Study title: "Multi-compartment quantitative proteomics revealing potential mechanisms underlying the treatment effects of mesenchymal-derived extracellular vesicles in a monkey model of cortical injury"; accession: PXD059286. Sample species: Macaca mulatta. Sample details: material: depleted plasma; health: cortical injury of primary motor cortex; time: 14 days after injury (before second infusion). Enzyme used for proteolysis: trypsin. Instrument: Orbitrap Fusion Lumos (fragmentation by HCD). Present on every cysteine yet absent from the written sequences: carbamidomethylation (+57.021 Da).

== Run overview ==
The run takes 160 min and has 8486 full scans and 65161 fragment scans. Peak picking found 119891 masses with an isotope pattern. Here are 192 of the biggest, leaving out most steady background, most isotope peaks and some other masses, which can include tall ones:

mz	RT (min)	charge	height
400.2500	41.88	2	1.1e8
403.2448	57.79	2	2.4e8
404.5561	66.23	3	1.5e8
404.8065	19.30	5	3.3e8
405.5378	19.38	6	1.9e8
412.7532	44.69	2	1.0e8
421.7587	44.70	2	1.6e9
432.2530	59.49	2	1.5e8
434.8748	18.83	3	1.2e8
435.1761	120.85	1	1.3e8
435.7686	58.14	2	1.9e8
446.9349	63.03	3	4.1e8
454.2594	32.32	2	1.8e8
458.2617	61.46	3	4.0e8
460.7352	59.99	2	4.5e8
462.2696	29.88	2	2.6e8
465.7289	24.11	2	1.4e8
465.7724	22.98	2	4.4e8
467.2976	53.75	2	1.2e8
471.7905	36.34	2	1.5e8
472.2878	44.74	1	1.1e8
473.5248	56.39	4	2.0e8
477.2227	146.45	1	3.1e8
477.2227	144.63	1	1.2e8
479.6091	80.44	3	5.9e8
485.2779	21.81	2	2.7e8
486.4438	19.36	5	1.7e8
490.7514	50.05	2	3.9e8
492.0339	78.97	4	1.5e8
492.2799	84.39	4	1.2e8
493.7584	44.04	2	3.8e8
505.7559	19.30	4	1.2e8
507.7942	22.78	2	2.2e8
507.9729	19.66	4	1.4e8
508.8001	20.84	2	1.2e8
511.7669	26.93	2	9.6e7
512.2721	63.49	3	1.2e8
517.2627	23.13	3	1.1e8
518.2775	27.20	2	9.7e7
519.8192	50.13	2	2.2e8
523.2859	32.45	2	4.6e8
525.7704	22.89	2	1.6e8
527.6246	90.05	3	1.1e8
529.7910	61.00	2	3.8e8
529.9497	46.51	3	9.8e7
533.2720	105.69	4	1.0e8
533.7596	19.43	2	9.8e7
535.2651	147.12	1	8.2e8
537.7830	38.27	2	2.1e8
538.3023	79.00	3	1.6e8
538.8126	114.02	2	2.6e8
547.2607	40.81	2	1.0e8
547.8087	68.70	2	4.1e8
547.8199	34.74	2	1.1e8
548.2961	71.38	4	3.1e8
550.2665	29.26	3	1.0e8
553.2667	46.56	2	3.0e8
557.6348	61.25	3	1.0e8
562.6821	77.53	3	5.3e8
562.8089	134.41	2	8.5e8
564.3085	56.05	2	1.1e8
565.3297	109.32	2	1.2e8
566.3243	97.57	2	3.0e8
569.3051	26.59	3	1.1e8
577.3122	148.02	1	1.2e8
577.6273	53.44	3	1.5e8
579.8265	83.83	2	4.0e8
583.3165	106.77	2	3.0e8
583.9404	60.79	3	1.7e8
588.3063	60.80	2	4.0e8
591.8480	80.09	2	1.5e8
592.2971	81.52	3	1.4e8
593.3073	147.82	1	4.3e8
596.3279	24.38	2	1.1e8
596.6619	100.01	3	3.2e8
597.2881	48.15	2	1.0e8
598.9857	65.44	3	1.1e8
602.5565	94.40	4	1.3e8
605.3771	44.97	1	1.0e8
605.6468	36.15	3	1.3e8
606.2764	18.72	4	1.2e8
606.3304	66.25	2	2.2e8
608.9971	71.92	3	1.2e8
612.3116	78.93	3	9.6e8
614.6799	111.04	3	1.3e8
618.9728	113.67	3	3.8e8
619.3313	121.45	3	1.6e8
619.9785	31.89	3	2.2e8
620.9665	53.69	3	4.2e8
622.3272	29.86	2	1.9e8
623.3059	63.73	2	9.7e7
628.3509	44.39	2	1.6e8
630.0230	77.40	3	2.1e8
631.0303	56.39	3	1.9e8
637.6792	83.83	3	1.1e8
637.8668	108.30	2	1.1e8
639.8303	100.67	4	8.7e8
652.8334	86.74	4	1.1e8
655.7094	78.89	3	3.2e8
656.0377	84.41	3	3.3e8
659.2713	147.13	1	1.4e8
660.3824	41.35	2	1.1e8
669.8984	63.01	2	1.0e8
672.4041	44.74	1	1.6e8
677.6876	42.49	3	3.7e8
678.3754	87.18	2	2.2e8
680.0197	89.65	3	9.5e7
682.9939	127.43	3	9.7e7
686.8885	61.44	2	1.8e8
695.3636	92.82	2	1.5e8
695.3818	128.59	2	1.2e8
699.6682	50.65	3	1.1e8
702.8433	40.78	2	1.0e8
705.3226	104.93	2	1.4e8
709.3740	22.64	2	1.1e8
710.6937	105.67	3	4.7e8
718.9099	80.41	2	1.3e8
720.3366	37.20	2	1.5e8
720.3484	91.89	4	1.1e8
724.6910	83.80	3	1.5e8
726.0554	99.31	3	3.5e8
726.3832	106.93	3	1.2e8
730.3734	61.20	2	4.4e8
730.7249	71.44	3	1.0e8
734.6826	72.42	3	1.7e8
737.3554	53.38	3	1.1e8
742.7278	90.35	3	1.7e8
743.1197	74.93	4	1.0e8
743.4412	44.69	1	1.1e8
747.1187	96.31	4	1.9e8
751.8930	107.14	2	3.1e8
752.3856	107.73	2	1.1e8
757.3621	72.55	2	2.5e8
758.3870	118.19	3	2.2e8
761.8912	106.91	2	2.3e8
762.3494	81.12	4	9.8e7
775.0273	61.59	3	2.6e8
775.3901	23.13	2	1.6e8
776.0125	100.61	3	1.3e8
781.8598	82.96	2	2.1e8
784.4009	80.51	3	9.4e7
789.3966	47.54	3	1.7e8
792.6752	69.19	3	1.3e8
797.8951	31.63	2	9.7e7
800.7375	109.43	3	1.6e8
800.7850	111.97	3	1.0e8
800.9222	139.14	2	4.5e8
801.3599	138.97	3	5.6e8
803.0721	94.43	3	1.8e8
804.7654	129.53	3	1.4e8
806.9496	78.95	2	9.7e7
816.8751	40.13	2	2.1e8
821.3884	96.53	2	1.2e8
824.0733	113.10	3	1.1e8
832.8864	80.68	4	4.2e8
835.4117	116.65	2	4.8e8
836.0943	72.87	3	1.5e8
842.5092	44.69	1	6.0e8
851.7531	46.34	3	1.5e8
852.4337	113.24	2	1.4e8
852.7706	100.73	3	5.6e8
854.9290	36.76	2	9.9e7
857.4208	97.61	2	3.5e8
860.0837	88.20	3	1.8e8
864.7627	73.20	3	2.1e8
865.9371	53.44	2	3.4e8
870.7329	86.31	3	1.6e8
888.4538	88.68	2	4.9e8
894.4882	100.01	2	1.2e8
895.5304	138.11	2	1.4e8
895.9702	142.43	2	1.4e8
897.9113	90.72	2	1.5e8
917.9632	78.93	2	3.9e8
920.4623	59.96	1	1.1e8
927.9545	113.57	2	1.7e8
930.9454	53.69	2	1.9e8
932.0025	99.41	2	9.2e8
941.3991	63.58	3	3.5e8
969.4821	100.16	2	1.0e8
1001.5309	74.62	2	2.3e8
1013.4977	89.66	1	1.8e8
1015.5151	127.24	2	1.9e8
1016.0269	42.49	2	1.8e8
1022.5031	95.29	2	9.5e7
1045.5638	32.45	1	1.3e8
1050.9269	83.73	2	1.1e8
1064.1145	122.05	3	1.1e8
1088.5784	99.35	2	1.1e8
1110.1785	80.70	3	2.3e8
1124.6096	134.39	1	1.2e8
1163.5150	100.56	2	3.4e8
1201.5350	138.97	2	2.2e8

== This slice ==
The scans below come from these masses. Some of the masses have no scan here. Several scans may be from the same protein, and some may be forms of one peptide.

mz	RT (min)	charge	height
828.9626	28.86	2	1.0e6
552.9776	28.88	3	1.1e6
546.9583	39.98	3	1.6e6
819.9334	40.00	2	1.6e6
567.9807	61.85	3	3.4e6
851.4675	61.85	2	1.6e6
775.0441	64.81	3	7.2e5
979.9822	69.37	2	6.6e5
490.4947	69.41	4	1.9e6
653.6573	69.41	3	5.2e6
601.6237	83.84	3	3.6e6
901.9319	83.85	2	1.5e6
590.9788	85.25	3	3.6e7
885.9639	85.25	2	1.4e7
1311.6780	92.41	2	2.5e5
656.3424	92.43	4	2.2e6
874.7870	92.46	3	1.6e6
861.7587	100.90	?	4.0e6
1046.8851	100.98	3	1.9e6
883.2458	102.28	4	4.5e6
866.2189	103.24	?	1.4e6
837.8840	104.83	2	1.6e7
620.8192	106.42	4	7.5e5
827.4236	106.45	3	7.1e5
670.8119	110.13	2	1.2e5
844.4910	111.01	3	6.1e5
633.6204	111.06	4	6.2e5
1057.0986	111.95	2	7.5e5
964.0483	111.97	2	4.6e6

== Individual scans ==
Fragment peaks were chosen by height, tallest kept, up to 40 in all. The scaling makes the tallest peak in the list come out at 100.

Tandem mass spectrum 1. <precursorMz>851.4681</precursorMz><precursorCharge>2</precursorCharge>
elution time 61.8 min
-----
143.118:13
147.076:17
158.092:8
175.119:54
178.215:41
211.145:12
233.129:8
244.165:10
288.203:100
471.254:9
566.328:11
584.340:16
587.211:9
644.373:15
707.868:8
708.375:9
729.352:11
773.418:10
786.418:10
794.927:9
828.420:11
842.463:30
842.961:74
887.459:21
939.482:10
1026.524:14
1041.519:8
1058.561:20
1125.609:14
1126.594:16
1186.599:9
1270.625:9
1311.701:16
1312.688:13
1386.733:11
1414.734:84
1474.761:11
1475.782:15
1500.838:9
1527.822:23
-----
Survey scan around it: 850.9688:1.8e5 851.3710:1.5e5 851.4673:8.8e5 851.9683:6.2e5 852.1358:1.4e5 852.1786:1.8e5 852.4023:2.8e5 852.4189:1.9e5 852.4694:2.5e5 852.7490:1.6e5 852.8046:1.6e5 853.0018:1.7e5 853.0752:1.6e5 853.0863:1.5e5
Interpretation: LPYSVVRNEQVEIR
ID confidence: 99%
Fragment assignments:
| m/z | ion |
|---|---|
| 158.092 | y1-NH3 |
| 175.119 | y1 |
| 211.145 | b2 |
| 288.203 | y2 |
| 644.373 | y5 |
| 707.868 | b12(2+) |
| 708.375 | b12(2+) isotope |
| 773.418 | y6 |
| 786.418 | y13-NH3(2+) |
| 794.927 | y13(2+) |
| 842.463 | precursor-H2O(2+) |
| 842.961 | precursor-NH3(2+) |
| 887.459 | y7 |
| 1026.524 | y8-NH3 |
| 1058.561 | b9 |
| 1125.609 | y9-NH3 |
| 1311.701 | y11-NH3 |
| 1386.733 | a12 |
| 1414.734 | b12 |
| 1474.761 | y12-NH3 |
| 1527.822 | b13 |

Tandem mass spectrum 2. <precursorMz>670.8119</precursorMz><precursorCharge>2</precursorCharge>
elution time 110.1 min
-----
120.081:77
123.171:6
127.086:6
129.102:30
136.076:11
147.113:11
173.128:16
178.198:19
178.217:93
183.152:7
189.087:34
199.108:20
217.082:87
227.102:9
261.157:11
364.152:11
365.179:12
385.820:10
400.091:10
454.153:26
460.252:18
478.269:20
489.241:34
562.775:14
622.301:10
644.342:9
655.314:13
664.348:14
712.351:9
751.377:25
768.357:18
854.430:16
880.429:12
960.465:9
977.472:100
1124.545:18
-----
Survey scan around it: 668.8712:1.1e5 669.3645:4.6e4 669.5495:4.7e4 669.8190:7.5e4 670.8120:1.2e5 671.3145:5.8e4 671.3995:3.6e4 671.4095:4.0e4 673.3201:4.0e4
Interpretation: SEFPESWLW(diox)K
ID confidence: 90%
Fragment assignments:
| m/z | ion |
|---|---|
| 120.081 | Imm-F |
| 129.102 | y1-H2O |
| 147.113 | y1 |
| 189.087 | a2 |
| 199.108 | int(PE-CO) |
| 217.082 | b2 |
| 227.102 | int(PE) |
| 364.152 | b3 |
| 365.179 | y2 |
| 478.269 | y3 |
| 489.241 | y7(2+) |
| 562.775 | y8(2+) |
| 664.348 | y4 |
| 751.377 | y5 |
| 880.429 | y6 |
| 977.472 | y7 |
| 1124.545 | y8 |

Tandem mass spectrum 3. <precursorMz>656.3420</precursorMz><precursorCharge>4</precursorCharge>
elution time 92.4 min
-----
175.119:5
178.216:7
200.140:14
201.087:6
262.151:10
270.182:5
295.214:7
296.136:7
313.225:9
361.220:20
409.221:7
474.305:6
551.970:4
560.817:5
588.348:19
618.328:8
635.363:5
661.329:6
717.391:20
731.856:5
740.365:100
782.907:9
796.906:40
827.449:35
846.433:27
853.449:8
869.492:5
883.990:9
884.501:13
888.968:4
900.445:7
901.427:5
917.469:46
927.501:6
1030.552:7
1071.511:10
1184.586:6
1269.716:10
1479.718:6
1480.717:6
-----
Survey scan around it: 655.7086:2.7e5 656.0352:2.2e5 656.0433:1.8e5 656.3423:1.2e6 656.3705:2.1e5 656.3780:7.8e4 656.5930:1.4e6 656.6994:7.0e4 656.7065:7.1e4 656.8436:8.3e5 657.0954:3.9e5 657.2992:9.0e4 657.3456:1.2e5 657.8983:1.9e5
Interpretation: ASHLGLARSNLDEDIIAEENIVSR
ID confidence: 99%
Fragment assignments:
| m/z | ion |
|---|---|
| 175.119 | y1 |
| 201.087 | int(AE) |
| 262.151 | y2 |
| 296.136 | b3 |
| 361.220 | y3 |
| 409.221 | b4 |
| 474.305 | y4 |
| 560.817 | b11(2+) |
| 588.348 | y5 |
| 618.328 | b12(2+) |
| 717.391 | y6 |
| 731.856 | b14-NH3(2+) |
| 740.365 | b14(2+) |
| 796.906 | b15(2+) |
| 846.433 | y7 |
| 853.449 | b16(2+) |
| 888.968 | b17(2+) |
| 900.445 | y8-NH3 |
| 917.469 | y8 |
| 1030.552 | y9 |
| 1479.718 | b14 |
| 1480.717 | b14 isotope |

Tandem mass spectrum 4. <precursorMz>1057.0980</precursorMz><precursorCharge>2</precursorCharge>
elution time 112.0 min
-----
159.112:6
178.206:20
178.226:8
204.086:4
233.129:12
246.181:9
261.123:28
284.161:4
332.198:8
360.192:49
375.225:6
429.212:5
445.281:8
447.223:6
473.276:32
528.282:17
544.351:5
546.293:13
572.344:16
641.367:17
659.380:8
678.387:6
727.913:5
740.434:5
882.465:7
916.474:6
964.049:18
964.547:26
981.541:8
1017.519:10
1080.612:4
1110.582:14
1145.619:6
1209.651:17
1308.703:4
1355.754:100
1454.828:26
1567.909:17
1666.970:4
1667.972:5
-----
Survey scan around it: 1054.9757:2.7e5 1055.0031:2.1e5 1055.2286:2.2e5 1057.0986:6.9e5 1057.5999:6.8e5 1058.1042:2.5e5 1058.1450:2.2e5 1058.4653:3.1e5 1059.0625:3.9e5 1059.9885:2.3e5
Interpretation: SVPYVIVPLKTGQQEVEVK
ID confidence: 99%
Fragment assignments:
| m/z | ion |
|---|---|
| 159.112 | a2 |
| 233.129 | int(PY-CO) |
| 246.181 | y2 |
| 261.123 | int(PY) |
| 284.161 | b3 |
| 360.192 | int(VPY) |
| 375.225 | y3 |
| 429.212 | b4-H2O |
| 447.223 | b4 |
| 473.276 | int(PYVI) |
| 528.282 | b5-H2O |
| 546.293 | b5 |
| 572.344 | int(PYVIV) |
| 641.367 | b6-H2O |
| 659.380 | b6 |
| 678.387 | y12(2+) |
| 727.913 | y13(2+) |
| 740.434 | b7-H2O |
| 916.474 | y8 |
| 964.049 | y17(2+) |
| 964.547 | y17(2+) isotope |
| 1017.519 | y9 |
| 1145.619 | y10 |
| 1355.754 | y12 |
| 1454.828 | y13 |
| 1567.909 | y14 |
| 1666.970 | y15 |
| 1667.972 | y15 isotope |

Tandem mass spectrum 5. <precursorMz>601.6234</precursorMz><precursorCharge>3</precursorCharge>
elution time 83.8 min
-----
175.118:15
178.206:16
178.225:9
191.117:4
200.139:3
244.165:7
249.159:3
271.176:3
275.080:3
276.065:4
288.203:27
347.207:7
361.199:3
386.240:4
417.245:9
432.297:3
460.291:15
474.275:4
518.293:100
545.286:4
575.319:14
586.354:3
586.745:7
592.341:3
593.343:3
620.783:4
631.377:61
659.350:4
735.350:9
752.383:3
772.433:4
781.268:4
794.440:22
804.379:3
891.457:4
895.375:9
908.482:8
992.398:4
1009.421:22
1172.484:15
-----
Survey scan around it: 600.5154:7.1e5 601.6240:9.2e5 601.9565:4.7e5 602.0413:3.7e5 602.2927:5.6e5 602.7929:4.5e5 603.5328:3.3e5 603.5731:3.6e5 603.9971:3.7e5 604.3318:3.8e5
Interpretation: KAFLDCCNYITELR
ID confidence: 99%
Fragment assignments:
| m/z | ion |
|---|---|
| 175.118 | y1 |
| 200.139 | b2 |
| 271.176 | y2-NH3 |
| 275.080 | int(CN) |
| 276.065 | int(DC) |
| 288.203 | y2 |
| 347.207 | b3 |
| 417.245 | y3 |
| 432.297 | a4 |
| 460.291 | b4 |
| 518.293 | y4 |
| 575.319 | b5 |
| 586.745 | b9(2+) |
| 631.377 | y5 |
| 735.350 | b6 |
| 794.440 | y6 |
| 891.457 | y7-NH3 |
| 895.375 | b7 |
| 908.482 | y7 |
| 992.398 | b8-NH3 |
| 1009.421 | b8 |
| 1172.484 | b9 |

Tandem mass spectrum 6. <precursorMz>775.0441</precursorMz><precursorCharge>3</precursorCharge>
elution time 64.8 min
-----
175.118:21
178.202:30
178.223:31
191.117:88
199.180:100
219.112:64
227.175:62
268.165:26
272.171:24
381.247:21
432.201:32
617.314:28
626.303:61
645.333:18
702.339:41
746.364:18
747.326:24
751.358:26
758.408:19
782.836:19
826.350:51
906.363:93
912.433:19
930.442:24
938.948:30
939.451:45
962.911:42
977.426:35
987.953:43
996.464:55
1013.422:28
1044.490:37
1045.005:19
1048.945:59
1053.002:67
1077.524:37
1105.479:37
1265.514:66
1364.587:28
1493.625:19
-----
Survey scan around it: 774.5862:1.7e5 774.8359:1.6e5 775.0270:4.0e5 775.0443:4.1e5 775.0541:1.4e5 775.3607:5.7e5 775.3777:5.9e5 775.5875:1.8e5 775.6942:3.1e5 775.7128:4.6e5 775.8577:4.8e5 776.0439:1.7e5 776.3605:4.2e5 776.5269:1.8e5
Interpretation: AFLDCCNYITELRRQHAR
ID confidence: 60%
Alternatives: something else 40%
Fragment assignments:
| m/z | ion |
|---|---|
| 175.118 | y1 |
| 191.117 | a2 |
| 219.112 | b2 |
| 702.339 | y16(3+) |
| 751.358 | y17(3+) |
| 930.442 | y14-NH3(2+) |
| 938.948 | y14(2+) |
| 939.451 | y14(2+) isotope |
| 987.953 | y15-NH3(2+) |
| 996.464 | y15(2+) |
| 1044.490 | y16-NH3(2+) |
| 1053.002 | y16(2+) |
Probable second peptide in the scan: LLATLCSAEVCQCAEGKCPR, charge 3, m/z 775.03; its peaks: b2 227.175, y2 272.171, y3 432.201, y5 617.314, y8 977.426, y9 1105.479, y10 1265.514, y11 1364.587, y12 1493.625

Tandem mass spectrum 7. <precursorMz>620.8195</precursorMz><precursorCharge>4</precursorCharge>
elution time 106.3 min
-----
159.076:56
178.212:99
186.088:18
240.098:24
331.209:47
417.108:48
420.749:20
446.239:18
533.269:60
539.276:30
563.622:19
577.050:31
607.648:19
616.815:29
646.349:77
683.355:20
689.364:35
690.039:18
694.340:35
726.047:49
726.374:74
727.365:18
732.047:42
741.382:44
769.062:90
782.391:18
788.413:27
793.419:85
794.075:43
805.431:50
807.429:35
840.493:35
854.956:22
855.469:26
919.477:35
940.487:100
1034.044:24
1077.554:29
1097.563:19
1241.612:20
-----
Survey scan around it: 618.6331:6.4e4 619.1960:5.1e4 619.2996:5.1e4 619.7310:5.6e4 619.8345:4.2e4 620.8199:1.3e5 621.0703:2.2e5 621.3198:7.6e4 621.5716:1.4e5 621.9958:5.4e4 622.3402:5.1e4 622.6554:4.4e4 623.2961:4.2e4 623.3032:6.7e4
Interpretation: TGQQEVEVKAAVYHFFISDGVR
ID confidence: 99%
Fragment assignments:
| m/z | ion |
|---|---|
| 159.076 | b2 |
| 186.088 | int(GQ) |
| 331.209 | y3 |
| 446.239 | y4 |
| 533.269 | y5 |
| 539.276 | y9(2+) |
| 646.349 | y6 |
| 689.364 | y18(3+) |
| 732.047 | y19(3+) |
| 741.382 | y13(2+) |
| 793.419 | y7 |
| 805.431 | y14(2+) |
| 854.956 | y15(2+) |
| 919.477 | y16(2+) |
| 940.487 | y8 |
| 1077.554 | y9 |
| 1097.563 | y19(2+) |

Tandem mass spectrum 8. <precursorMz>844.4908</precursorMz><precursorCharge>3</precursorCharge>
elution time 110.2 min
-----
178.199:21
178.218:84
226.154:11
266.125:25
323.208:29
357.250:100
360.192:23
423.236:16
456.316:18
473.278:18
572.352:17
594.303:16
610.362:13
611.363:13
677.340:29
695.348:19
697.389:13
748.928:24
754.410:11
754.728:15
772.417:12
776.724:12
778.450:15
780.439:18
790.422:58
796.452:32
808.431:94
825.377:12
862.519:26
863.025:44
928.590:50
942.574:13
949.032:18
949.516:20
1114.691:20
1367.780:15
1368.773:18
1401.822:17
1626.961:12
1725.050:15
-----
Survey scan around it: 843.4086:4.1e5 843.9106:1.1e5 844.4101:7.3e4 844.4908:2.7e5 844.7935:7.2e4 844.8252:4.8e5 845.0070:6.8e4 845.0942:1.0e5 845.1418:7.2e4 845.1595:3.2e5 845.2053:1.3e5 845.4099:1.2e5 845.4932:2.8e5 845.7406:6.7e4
Interpretation: HQQTVTIPPKSSLSVPYVIVPLK
ID confidence: 90%
Fragment assignments:
| m/z | ion |
|---|---|
| 226.154 | int(PK) |
| 266.125 | b2 |
| 323.208 | int(PPK) |
| 357.250 | y3 |
| 360.192 | int(VPY) |
| 456.316 | y4 |
| 473.278 | int(PYVI) |
| 594.303 | b5 |
| 677.340 | b6-H2O |
| 695.348 | b6 |
| 780.439 | a7 |
| 790.422 | b7-H2O |
| 808.431 | b7 |
| 862.519 | y16(2+) |
| 863.025 | y16(2+) isotope |
| 928.590 | y8 |
| 1114.691 | y10 |
| 1401.822 | y13 |
| 1626.961 | y15 |

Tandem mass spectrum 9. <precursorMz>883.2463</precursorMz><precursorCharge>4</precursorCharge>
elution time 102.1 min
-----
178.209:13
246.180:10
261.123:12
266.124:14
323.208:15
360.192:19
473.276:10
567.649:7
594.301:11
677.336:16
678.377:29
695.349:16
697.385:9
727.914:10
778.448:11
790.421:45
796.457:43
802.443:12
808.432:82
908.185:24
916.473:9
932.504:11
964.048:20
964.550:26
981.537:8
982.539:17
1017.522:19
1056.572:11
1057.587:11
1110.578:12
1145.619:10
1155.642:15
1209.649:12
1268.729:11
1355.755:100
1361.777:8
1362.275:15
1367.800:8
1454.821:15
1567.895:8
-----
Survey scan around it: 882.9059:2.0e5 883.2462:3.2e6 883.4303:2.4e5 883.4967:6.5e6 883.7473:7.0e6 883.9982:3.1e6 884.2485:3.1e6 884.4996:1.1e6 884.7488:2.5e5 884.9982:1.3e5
Against scan 8, this peptide measures about 998.51 Da heavier. Shared peaks include that scan's b2, b5, b6 and b7. Moved by the same mass, divided by the ion's charge: that scan's y3 to 1355.755 (y12 here), y4 to 1454.821 (y13 here), y16(2+) to 1361.777 (y25(2+) here).
Interpretation: HQQTVTIPPKSSLSVPYVIVPLKTGQQEVEVK
ID confidence: 90%
Fragment assignments:
| m/z | ion |
|---|---|
| 246.180 | y2 |
| 261.123 | int(PY) |
| 266.124 | b2 |
| 323.208 | int(PPK) |
| 360.192 | int(VPY) |
| 473.276 | int(PYVI) |
| 567.649 | b16(3+) |
| 594.301 | b5 |
| 677.336 | b6-H2O |
| 678.377 | y12(2+) |
| 695.349 | b6 |
| 727.914 | y13(2+) |
| 790.421 | b7-H2O |
| 802.443 | b15(2+) |
| 808.432 | b7 |
| 908.185 | y25(3+) |
| 916.473 | y8 |
| 932.504 | b17(2+) |
| 964.048 | y17(2+) |
| 964.550 | y17(2+) isotope |
| 1017.522 | y9 |
| 1145.619 | y10 |
| 1355.755 | y12 |
| 1361.777 | y25(2+) |
| 1362.275 | y25(2+) isotope |
| 1454.821 | y13 |
| 1567.895 | y14 |

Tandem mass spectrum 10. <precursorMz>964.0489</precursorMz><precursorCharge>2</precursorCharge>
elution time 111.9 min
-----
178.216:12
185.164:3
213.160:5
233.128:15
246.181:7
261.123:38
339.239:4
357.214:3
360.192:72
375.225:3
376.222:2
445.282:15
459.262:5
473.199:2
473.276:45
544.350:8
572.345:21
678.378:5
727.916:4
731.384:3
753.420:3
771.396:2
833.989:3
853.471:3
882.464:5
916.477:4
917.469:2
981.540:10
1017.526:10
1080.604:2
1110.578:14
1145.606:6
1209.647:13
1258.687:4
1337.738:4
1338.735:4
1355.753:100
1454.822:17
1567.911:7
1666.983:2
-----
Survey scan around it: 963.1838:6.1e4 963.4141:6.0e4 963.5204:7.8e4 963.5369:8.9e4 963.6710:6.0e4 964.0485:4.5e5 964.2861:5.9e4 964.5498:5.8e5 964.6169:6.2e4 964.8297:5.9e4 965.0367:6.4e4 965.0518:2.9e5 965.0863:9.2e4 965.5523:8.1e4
Relative to scan 4, this peptide measures about 186.10 Da lighter. The two peak together, so the shorter may have broken off the longer in the ion source. Shared peaks include that scan's y9, y10, y12, y12(2+), y13, y13(2+), y14 and y15. Shifted by that mass: that scan's b4 to 261.123 (b2 here), b5 to 360.192 (b3 here), b6 to 473.276 (b4 here).
Interpretation: PYVIVPLKTGQQEVEVK
ID confidence: 99%
Fragment assignments:
| m/z | ion |
|---|---|
| 185.164 | int(VI-CO) |
| 213.160 | int(VI) |
| 233.128 | a2 |
| 246.181 | y2 |
| 261.123 | b2 |
| 339.239 | int(PLK) |
| 357.214 | y3-H2O |
| 360.192 | b3 |
| 375.225 | y3 |
| 376.222 | int(YVI) |
| 445.282 | a4 |
| 473.276 | b4 |
| 544.350 | a5 |
| 572.345 | b5 |
| 678.378 | y12(2+) |
| 727.916 | y13(2+) |
| 731.384 | y6 |
| 833.989 | y15(2+) |
| 916.477 | y8 |
| 1017.526 | y9 |
| 1145.606 | y10 |
| 1258.687 | y11 |
| 1337.738 | y12-H2O |
| 1338.735 | y12-NH3 |
| 1355.753 | y12 |
| 1454.822 | y13 |
| 1567.911 | y14 |
| 1666.983 | y15 |

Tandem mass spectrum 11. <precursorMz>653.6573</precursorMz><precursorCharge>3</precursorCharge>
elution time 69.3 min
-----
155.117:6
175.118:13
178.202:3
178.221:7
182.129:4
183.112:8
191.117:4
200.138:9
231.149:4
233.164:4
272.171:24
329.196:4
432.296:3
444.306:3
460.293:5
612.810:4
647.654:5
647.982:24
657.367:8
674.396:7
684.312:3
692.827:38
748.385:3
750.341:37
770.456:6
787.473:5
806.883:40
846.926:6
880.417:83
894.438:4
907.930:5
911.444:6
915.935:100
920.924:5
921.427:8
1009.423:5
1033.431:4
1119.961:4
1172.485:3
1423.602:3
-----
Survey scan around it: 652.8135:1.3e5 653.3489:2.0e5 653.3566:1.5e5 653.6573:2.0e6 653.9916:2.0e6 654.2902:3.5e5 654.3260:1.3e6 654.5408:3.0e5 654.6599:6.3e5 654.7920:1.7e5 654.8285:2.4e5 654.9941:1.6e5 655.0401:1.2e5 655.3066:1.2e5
Relative to scan 5, this peptide measures about 156.10 Da heavier. Shared peaks include scan 5's b2, b4, b8, b9 and y1. Shifted by that mass: scan 5's y2 to 444.306 (y3 here), y4 to 674.396 (y5 here), y5 to 787.473 (y6 here).
Interpretation: KAFLDCCNYITELRR
ID confidence: 99%
Fragment assignments:
| m/z | ion |
|---|---|
| 175.118 | y1 |
| 182.129 | b2-H2O |
| 183.112 | b2-NH3 |
| 200.138 | b2 |
| 329.196 | b3-H2O |
| 432.296 | a4 |
| 444.306 | y3 |
| 460.293 | b4 |
| 612.810 | y9(2+) |
| 647.654 | precursor-H2O(3+) |
| 647.982 | precursor-NH3(3+) |
| 657.367 | y5-NH3 |
| 674.396 | y5 |
| 684.312 | y10-NH3(2+) |
| 692.827 | y10(2+) |
| 750.341 | y11(2+) |
| 770.456 | y6-NH3 |
| 787.473 | y6 |
| 806.883 | y12(2+) |
| 880.417 | y13(2+) |
| 915.935 | y14(2+) |
| 1009.423 | b8 |
| 1172.485 | b9 |

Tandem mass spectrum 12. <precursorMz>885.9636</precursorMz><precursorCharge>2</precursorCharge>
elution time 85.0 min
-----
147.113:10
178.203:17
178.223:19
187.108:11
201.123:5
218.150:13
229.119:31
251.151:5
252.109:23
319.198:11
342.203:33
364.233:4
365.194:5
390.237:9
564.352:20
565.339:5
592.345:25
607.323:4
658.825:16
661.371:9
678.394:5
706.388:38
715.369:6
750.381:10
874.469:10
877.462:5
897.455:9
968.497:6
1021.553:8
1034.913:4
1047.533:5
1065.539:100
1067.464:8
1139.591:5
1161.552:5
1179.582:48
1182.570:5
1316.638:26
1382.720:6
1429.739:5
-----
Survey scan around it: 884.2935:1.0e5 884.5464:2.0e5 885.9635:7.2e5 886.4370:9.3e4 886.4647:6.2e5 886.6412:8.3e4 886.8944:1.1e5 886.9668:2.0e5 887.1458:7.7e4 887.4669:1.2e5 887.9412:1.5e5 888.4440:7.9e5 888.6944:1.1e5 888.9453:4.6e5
Interpretation: VELLHNPAFCSLATAK
ID confidence: 99%
Fragment assignments:
| m/z | ion |
|---|---|
| 147.113 | y1 |
| 201.123 | a2 |
| 218.150 | y2 |
| 229.119 | b2 |
| 251.151 | int(LH) |
| 252.109 | int(HN) |
| 319.198 | y3 |
| 342.203 | b3 |
| 364.233 | int(LLH) |
| 365.194 | int(LHN) |
| 390.237 | y4 |
| 564.352 | a5 |
| 592.345 | b5 |
| 658.825 | y12(2+) |
| 678.394 | a6 |
| 706.388 | b6 |
| 715.369 | y13(2+) |
| 750.381 | y7 |
| 874.469 | b8 |
| 877.462 | precursor-NH3(2+) |
| 897.455 | y8 |
| 968.497 | y9 |
| 1021.553 | b9 |
| 1047.533 | y10-H2O |
| 1065.539 | y10 |
| 1179.582 | y11 |
| 1316.638 | y12 |
| 1429.739 | y13 |

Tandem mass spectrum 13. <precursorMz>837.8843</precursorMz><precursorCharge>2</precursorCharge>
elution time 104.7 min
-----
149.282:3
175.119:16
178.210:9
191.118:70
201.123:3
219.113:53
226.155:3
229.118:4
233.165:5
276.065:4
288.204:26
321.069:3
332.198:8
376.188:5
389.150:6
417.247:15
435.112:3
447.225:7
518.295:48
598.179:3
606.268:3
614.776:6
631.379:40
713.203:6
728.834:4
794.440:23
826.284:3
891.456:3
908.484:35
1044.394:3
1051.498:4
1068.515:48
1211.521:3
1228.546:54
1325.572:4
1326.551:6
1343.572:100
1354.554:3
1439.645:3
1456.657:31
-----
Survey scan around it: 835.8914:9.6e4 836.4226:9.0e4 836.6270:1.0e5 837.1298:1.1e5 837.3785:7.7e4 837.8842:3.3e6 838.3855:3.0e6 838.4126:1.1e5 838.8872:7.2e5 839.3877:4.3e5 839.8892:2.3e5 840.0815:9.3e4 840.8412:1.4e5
Relative to scan 5, this peptide measures about 128.09 Da lighter. The peaks in common include scan 5's y1, y2, y3, y4, y5, y6 and y7. Shifted by that mass: scan 5's b3 to 219.113 (b2 here), b4 to 332.198 (b3 here), b5 to 447.225 (b4 here), b9 to 1044.394 (b8 here).
Interpretation: AFLDCCNYITELR
ID confidence: 99%
Fragment assignments:
| m/z | ion |
|---|---|
| 175.119 | y1 |
| 191.118 | a2 |
| 201.123 | int(LD-CO) |
| 219.113 | b2 |
| 229.118 | int(LD) |
| 276.065 | int(DC) |
| 288.204 | y2 |
| 321.069 | int(CC) |
| 332.198 | b3 |
| 376.188 | int(FLD) |
| 389.150 | int(LDC) |
| 417.247 | y3 |
| 435.112 | int(CCN) |
| 447.225 | b4 |
| 518.295 | y4 |
| 598.179 | int(CCNY) |
| 606.268 | y9-NH3(2+) |
| 614.776 | y9(2+) |
| 631.379 | y5 |
| 728.834 | y11(2+) |
| 794.440 | y6 |
| 891.456 | y7-NH3 |
| 908.484 | y7 |
| 1044.394 | b8 |
| 1051.498 | y8-NH3 |
| 1068.515 | y8 |
| 1211.521 | y9-NH3 |
| 1228.546 | y9 |
| 1325.572 | y10-H2O |
| 1326.551 | y10-NH3 |
| 1343.572 | y10 |
| 1456.657 | y11 |

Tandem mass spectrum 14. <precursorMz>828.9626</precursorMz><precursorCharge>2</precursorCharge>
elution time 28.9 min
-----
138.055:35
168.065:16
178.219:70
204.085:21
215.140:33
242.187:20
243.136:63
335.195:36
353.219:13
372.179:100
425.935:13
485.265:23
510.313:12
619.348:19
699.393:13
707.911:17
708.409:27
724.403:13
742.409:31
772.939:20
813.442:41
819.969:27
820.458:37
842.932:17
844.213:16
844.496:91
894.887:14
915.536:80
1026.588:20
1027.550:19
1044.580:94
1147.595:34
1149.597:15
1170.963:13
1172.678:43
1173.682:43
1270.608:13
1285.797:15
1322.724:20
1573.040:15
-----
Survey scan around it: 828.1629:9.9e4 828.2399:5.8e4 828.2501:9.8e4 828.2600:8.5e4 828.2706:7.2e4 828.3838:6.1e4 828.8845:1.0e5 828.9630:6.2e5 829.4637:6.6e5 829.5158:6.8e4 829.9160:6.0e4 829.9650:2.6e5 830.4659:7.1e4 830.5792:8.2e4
Interpretation: IEELKEAPKNGISTK
ID confidence: 99%
Fragment assignments:
| m/z | ion |
|---|---|
| 215.140 | a2 |
| 242.187 | int(LK) |
| 243.136 | b2 |
| 335.195 | y3 |
| 372.179 | b3 |
| 485.265 | b4 |
| 619.348 | y6 |
| 699.393 | y13-NH3(2+) |
| 707.911 | y13(2+) |
| 708.409 | y13(2+) isotope |
| 724.403 | b6-H2O |
| 742.409 | b6 |
| 813.442 | b7 |
| 819.969 | precursor-H2O(2+) |
| 820.458 | precursor-NH3(2+) |
| 844.496 | y8 |
| 915.536 | y9 |
| 1027.550 | y10-NH3 |
| 1044.580 | y10 |
| 1172.678 | y11 |
| 1173.682 | y11 isotope |
| 1322.724 | b12 |

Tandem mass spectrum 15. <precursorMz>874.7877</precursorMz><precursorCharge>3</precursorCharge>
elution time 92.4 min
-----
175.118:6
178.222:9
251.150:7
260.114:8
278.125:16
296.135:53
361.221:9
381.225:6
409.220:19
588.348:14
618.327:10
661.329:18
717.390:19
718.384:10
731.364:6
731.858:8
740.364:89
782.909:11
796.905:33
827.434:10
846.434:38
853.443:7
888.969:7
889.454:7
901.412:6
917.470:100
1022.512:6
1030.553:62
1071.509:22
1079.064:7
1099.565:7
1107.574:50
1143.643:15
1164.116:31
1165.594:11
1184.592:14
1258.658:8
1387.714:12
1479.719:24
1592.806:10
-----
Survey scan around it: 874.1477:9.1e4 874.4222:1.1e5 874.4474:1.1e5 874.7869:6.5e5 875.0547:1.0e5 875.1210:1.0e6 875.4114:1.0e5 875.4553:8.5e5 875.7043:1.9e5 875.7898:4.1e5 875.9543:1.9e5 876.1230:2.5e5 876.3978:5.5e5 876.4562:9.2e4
Same neutral mass as scan 3, in a different charge state and at about the same time. Recurring here: that scan's b17(2+), y1, y3, y5, y6, y7, y8 and y9.
Interpretation: ASHLGLARSNLDEDIIAEENIVSR
ID confidence: 99%
Fragment assignments:
| m/z | ion |
|---|---|
| 175.118 | y1 |
| 251.150 | int(HL) |
| 278.125 | b3-H2O |
| 296.135 | b3 |
| 361.221 | y3 |
| 381.225 | a4 |
| 409.220 | b4 |
| 588.348 | y5 |
| 618.327 | b12(2+) |
| 717.390 | y6 |
| 731.364 | b14-H2O(2+) |
| 731.858 | b14-NH3(2+) |
| 740.364 | b14(2+) |
| 796.905 | b15(2+) |
| 846.434 | y7 |
| 853.443 | b16(2+) |
| 888.969 | b17(2+) |
| 917.470 | y8 |
| 1022.512 | y18(2+) |
| 1030.553 | y9 |
| 1079.064 | y19(2+) |
| 1107.574 | y20(2+) |
| 1143.643 | y10 |
| 1164.116 | y21(2+) |
| 1258.658 | y11 |
| 1387.714 | y12 |
| 1479.719 | b14 |
| 1592.806 | b15 |

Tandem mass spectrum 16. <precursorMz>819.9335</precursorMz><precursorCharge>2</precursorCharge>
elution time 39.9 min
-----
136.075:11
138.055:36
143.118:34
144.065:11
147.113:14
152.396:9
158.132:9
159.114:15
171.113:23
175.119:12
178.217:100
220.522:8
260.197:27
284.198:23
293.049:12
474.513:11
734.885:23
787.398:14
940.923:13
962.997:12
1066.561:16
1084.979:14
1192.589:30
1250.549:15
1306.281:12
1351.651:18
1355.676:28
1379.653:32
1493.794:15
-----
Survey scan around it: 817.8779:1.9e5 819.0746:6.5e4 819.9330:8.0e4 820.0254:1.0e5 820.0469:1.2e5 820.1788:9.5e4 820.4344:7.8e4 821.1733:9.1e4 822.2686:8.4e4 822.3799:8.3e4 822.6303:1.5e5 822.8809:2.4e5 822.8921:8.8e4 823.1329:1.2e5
Interpretation: AVLYNYRQNQELK
ID confidence: 90%
Fragment assignments:
| m/z | ion |
|---|---|
| 136.075 | Imm-Y |
| 143.118 | a2 |
| 147.113 | y1 |
| 171.113 | b2 |
| 260.197 | y2 |
| 284.198 | b3 |
| 734.885 | y11(2+) |
| 1192.589 | y9 |
| 1355.676 | y10 |
| 1379.653 | b11 |

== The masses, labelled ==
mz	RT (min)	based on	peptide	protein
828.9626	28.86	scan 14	IEELKEAPKNGISTK	Complement C3 (H9EXI6)
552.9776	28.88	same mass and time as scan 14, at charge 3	IEELKEAPKNGISTK	Complement C3 (H9EXI6)
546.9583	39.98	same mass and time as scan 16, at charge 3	AVLYNYRQNQELK	Complement C3 (H9EXI6)
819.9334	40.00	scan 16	AVLYNYRQNQELK	Complement C3 (H9EXI6)
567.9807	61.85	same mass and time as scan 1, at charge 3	LPYSVVRNEQVEIR	Complement C3 (H9EXI6)
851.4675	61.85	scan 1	LPYSVVRNEQVEIR	Complement C3 (H9EXI6)
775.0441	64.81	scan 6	AFLDCCNYITELRRQHAR (uncertain)	Complement C3 (H9EXI6), if the peptide is right
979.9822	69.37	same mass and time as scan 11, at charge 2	KAFLDCCNYITELRR	Complement C3 (H9EXI6)
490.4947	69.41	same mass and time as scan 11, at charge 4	KAFLDCCNYITELRR	Complement C3 (H9EXI6)
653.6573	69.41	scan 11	KAFLDCCNYITELRR	Complement C3 (H9EXI6)
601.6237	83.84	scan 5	KAFLDCCNYITELR	Complement C3 (H9EXI6)
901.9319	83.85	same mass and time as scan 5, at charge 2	KAFLDCCNYITELR	Complement C3 (H9EXI6)
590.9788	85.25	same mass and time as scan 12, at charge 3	VELLHNPAFCSLATAK	Complement C3 (H9EXI6)
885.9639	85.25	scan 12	VELLHNPAFCSLATAK	Complement C3 (H9EXI6)
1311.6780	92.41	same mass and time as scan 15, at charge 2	ASHLGLARSNLDEDIIAEENIVSR	Complement C3 (H9EXI6)
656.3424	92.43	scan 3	ASHLGLARSNLDEDIIAEENIVSR	Complement C3 (H9EXI6)
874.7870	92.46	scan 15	ASHLGLARSNLDEDIIAEENIVSR	Complement C3 (H9EXI6)
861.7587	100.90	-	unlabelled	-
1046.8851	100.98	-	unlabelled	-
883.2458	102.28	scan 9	HQQTVTIPPKSSLSVPYVIVPLKTGQQEVEVK	Complement C3 (H9EXI6)
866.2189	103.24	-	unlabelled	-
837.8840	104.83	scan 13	AFLDCCNYITELR	Complement C3 (H9EXI6)
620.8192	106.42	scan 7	TGQQEVEVKAAVYHFFISDGVR	Complement C3 (H9EXI6)
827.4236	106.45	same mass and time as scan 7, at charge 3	TGQQEVEVKAAVYHFFISDGVR	Complement C3 (H9EXI6)
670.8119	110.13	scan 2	SEFPESWLW(diox)K	Complement C3 (H9EXI6)
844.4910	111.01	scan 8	HQQTVTIPPKSSLSVPYVIVPLK	Complement C3 (H9EXI6)
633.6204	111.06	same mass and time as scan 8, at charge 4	HQQTVTIPPKSSLSVPYVIVPLK	Complement C3 (H9EXI6)
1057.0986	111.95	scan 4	SVPYVIVPLKTGQQEVEVK	Complement C3 (H9EXI6)
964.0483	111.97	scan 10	PYVIVPLKTGQQEVEVK	Complement C3 (H9EXI6)

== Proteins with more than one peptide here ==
- Scans 1, 2, 3, 4, 5, 7, 8, 9, 10, 11, 12, 13, 14, 15 and 16: 14 peptides of Complement C3 (C3, H9EXI6). These scans cover residues 722-736, 741-789, 835-861, 864-879 and 882-926 of its 1663 residues. Scan 6 may belong here too.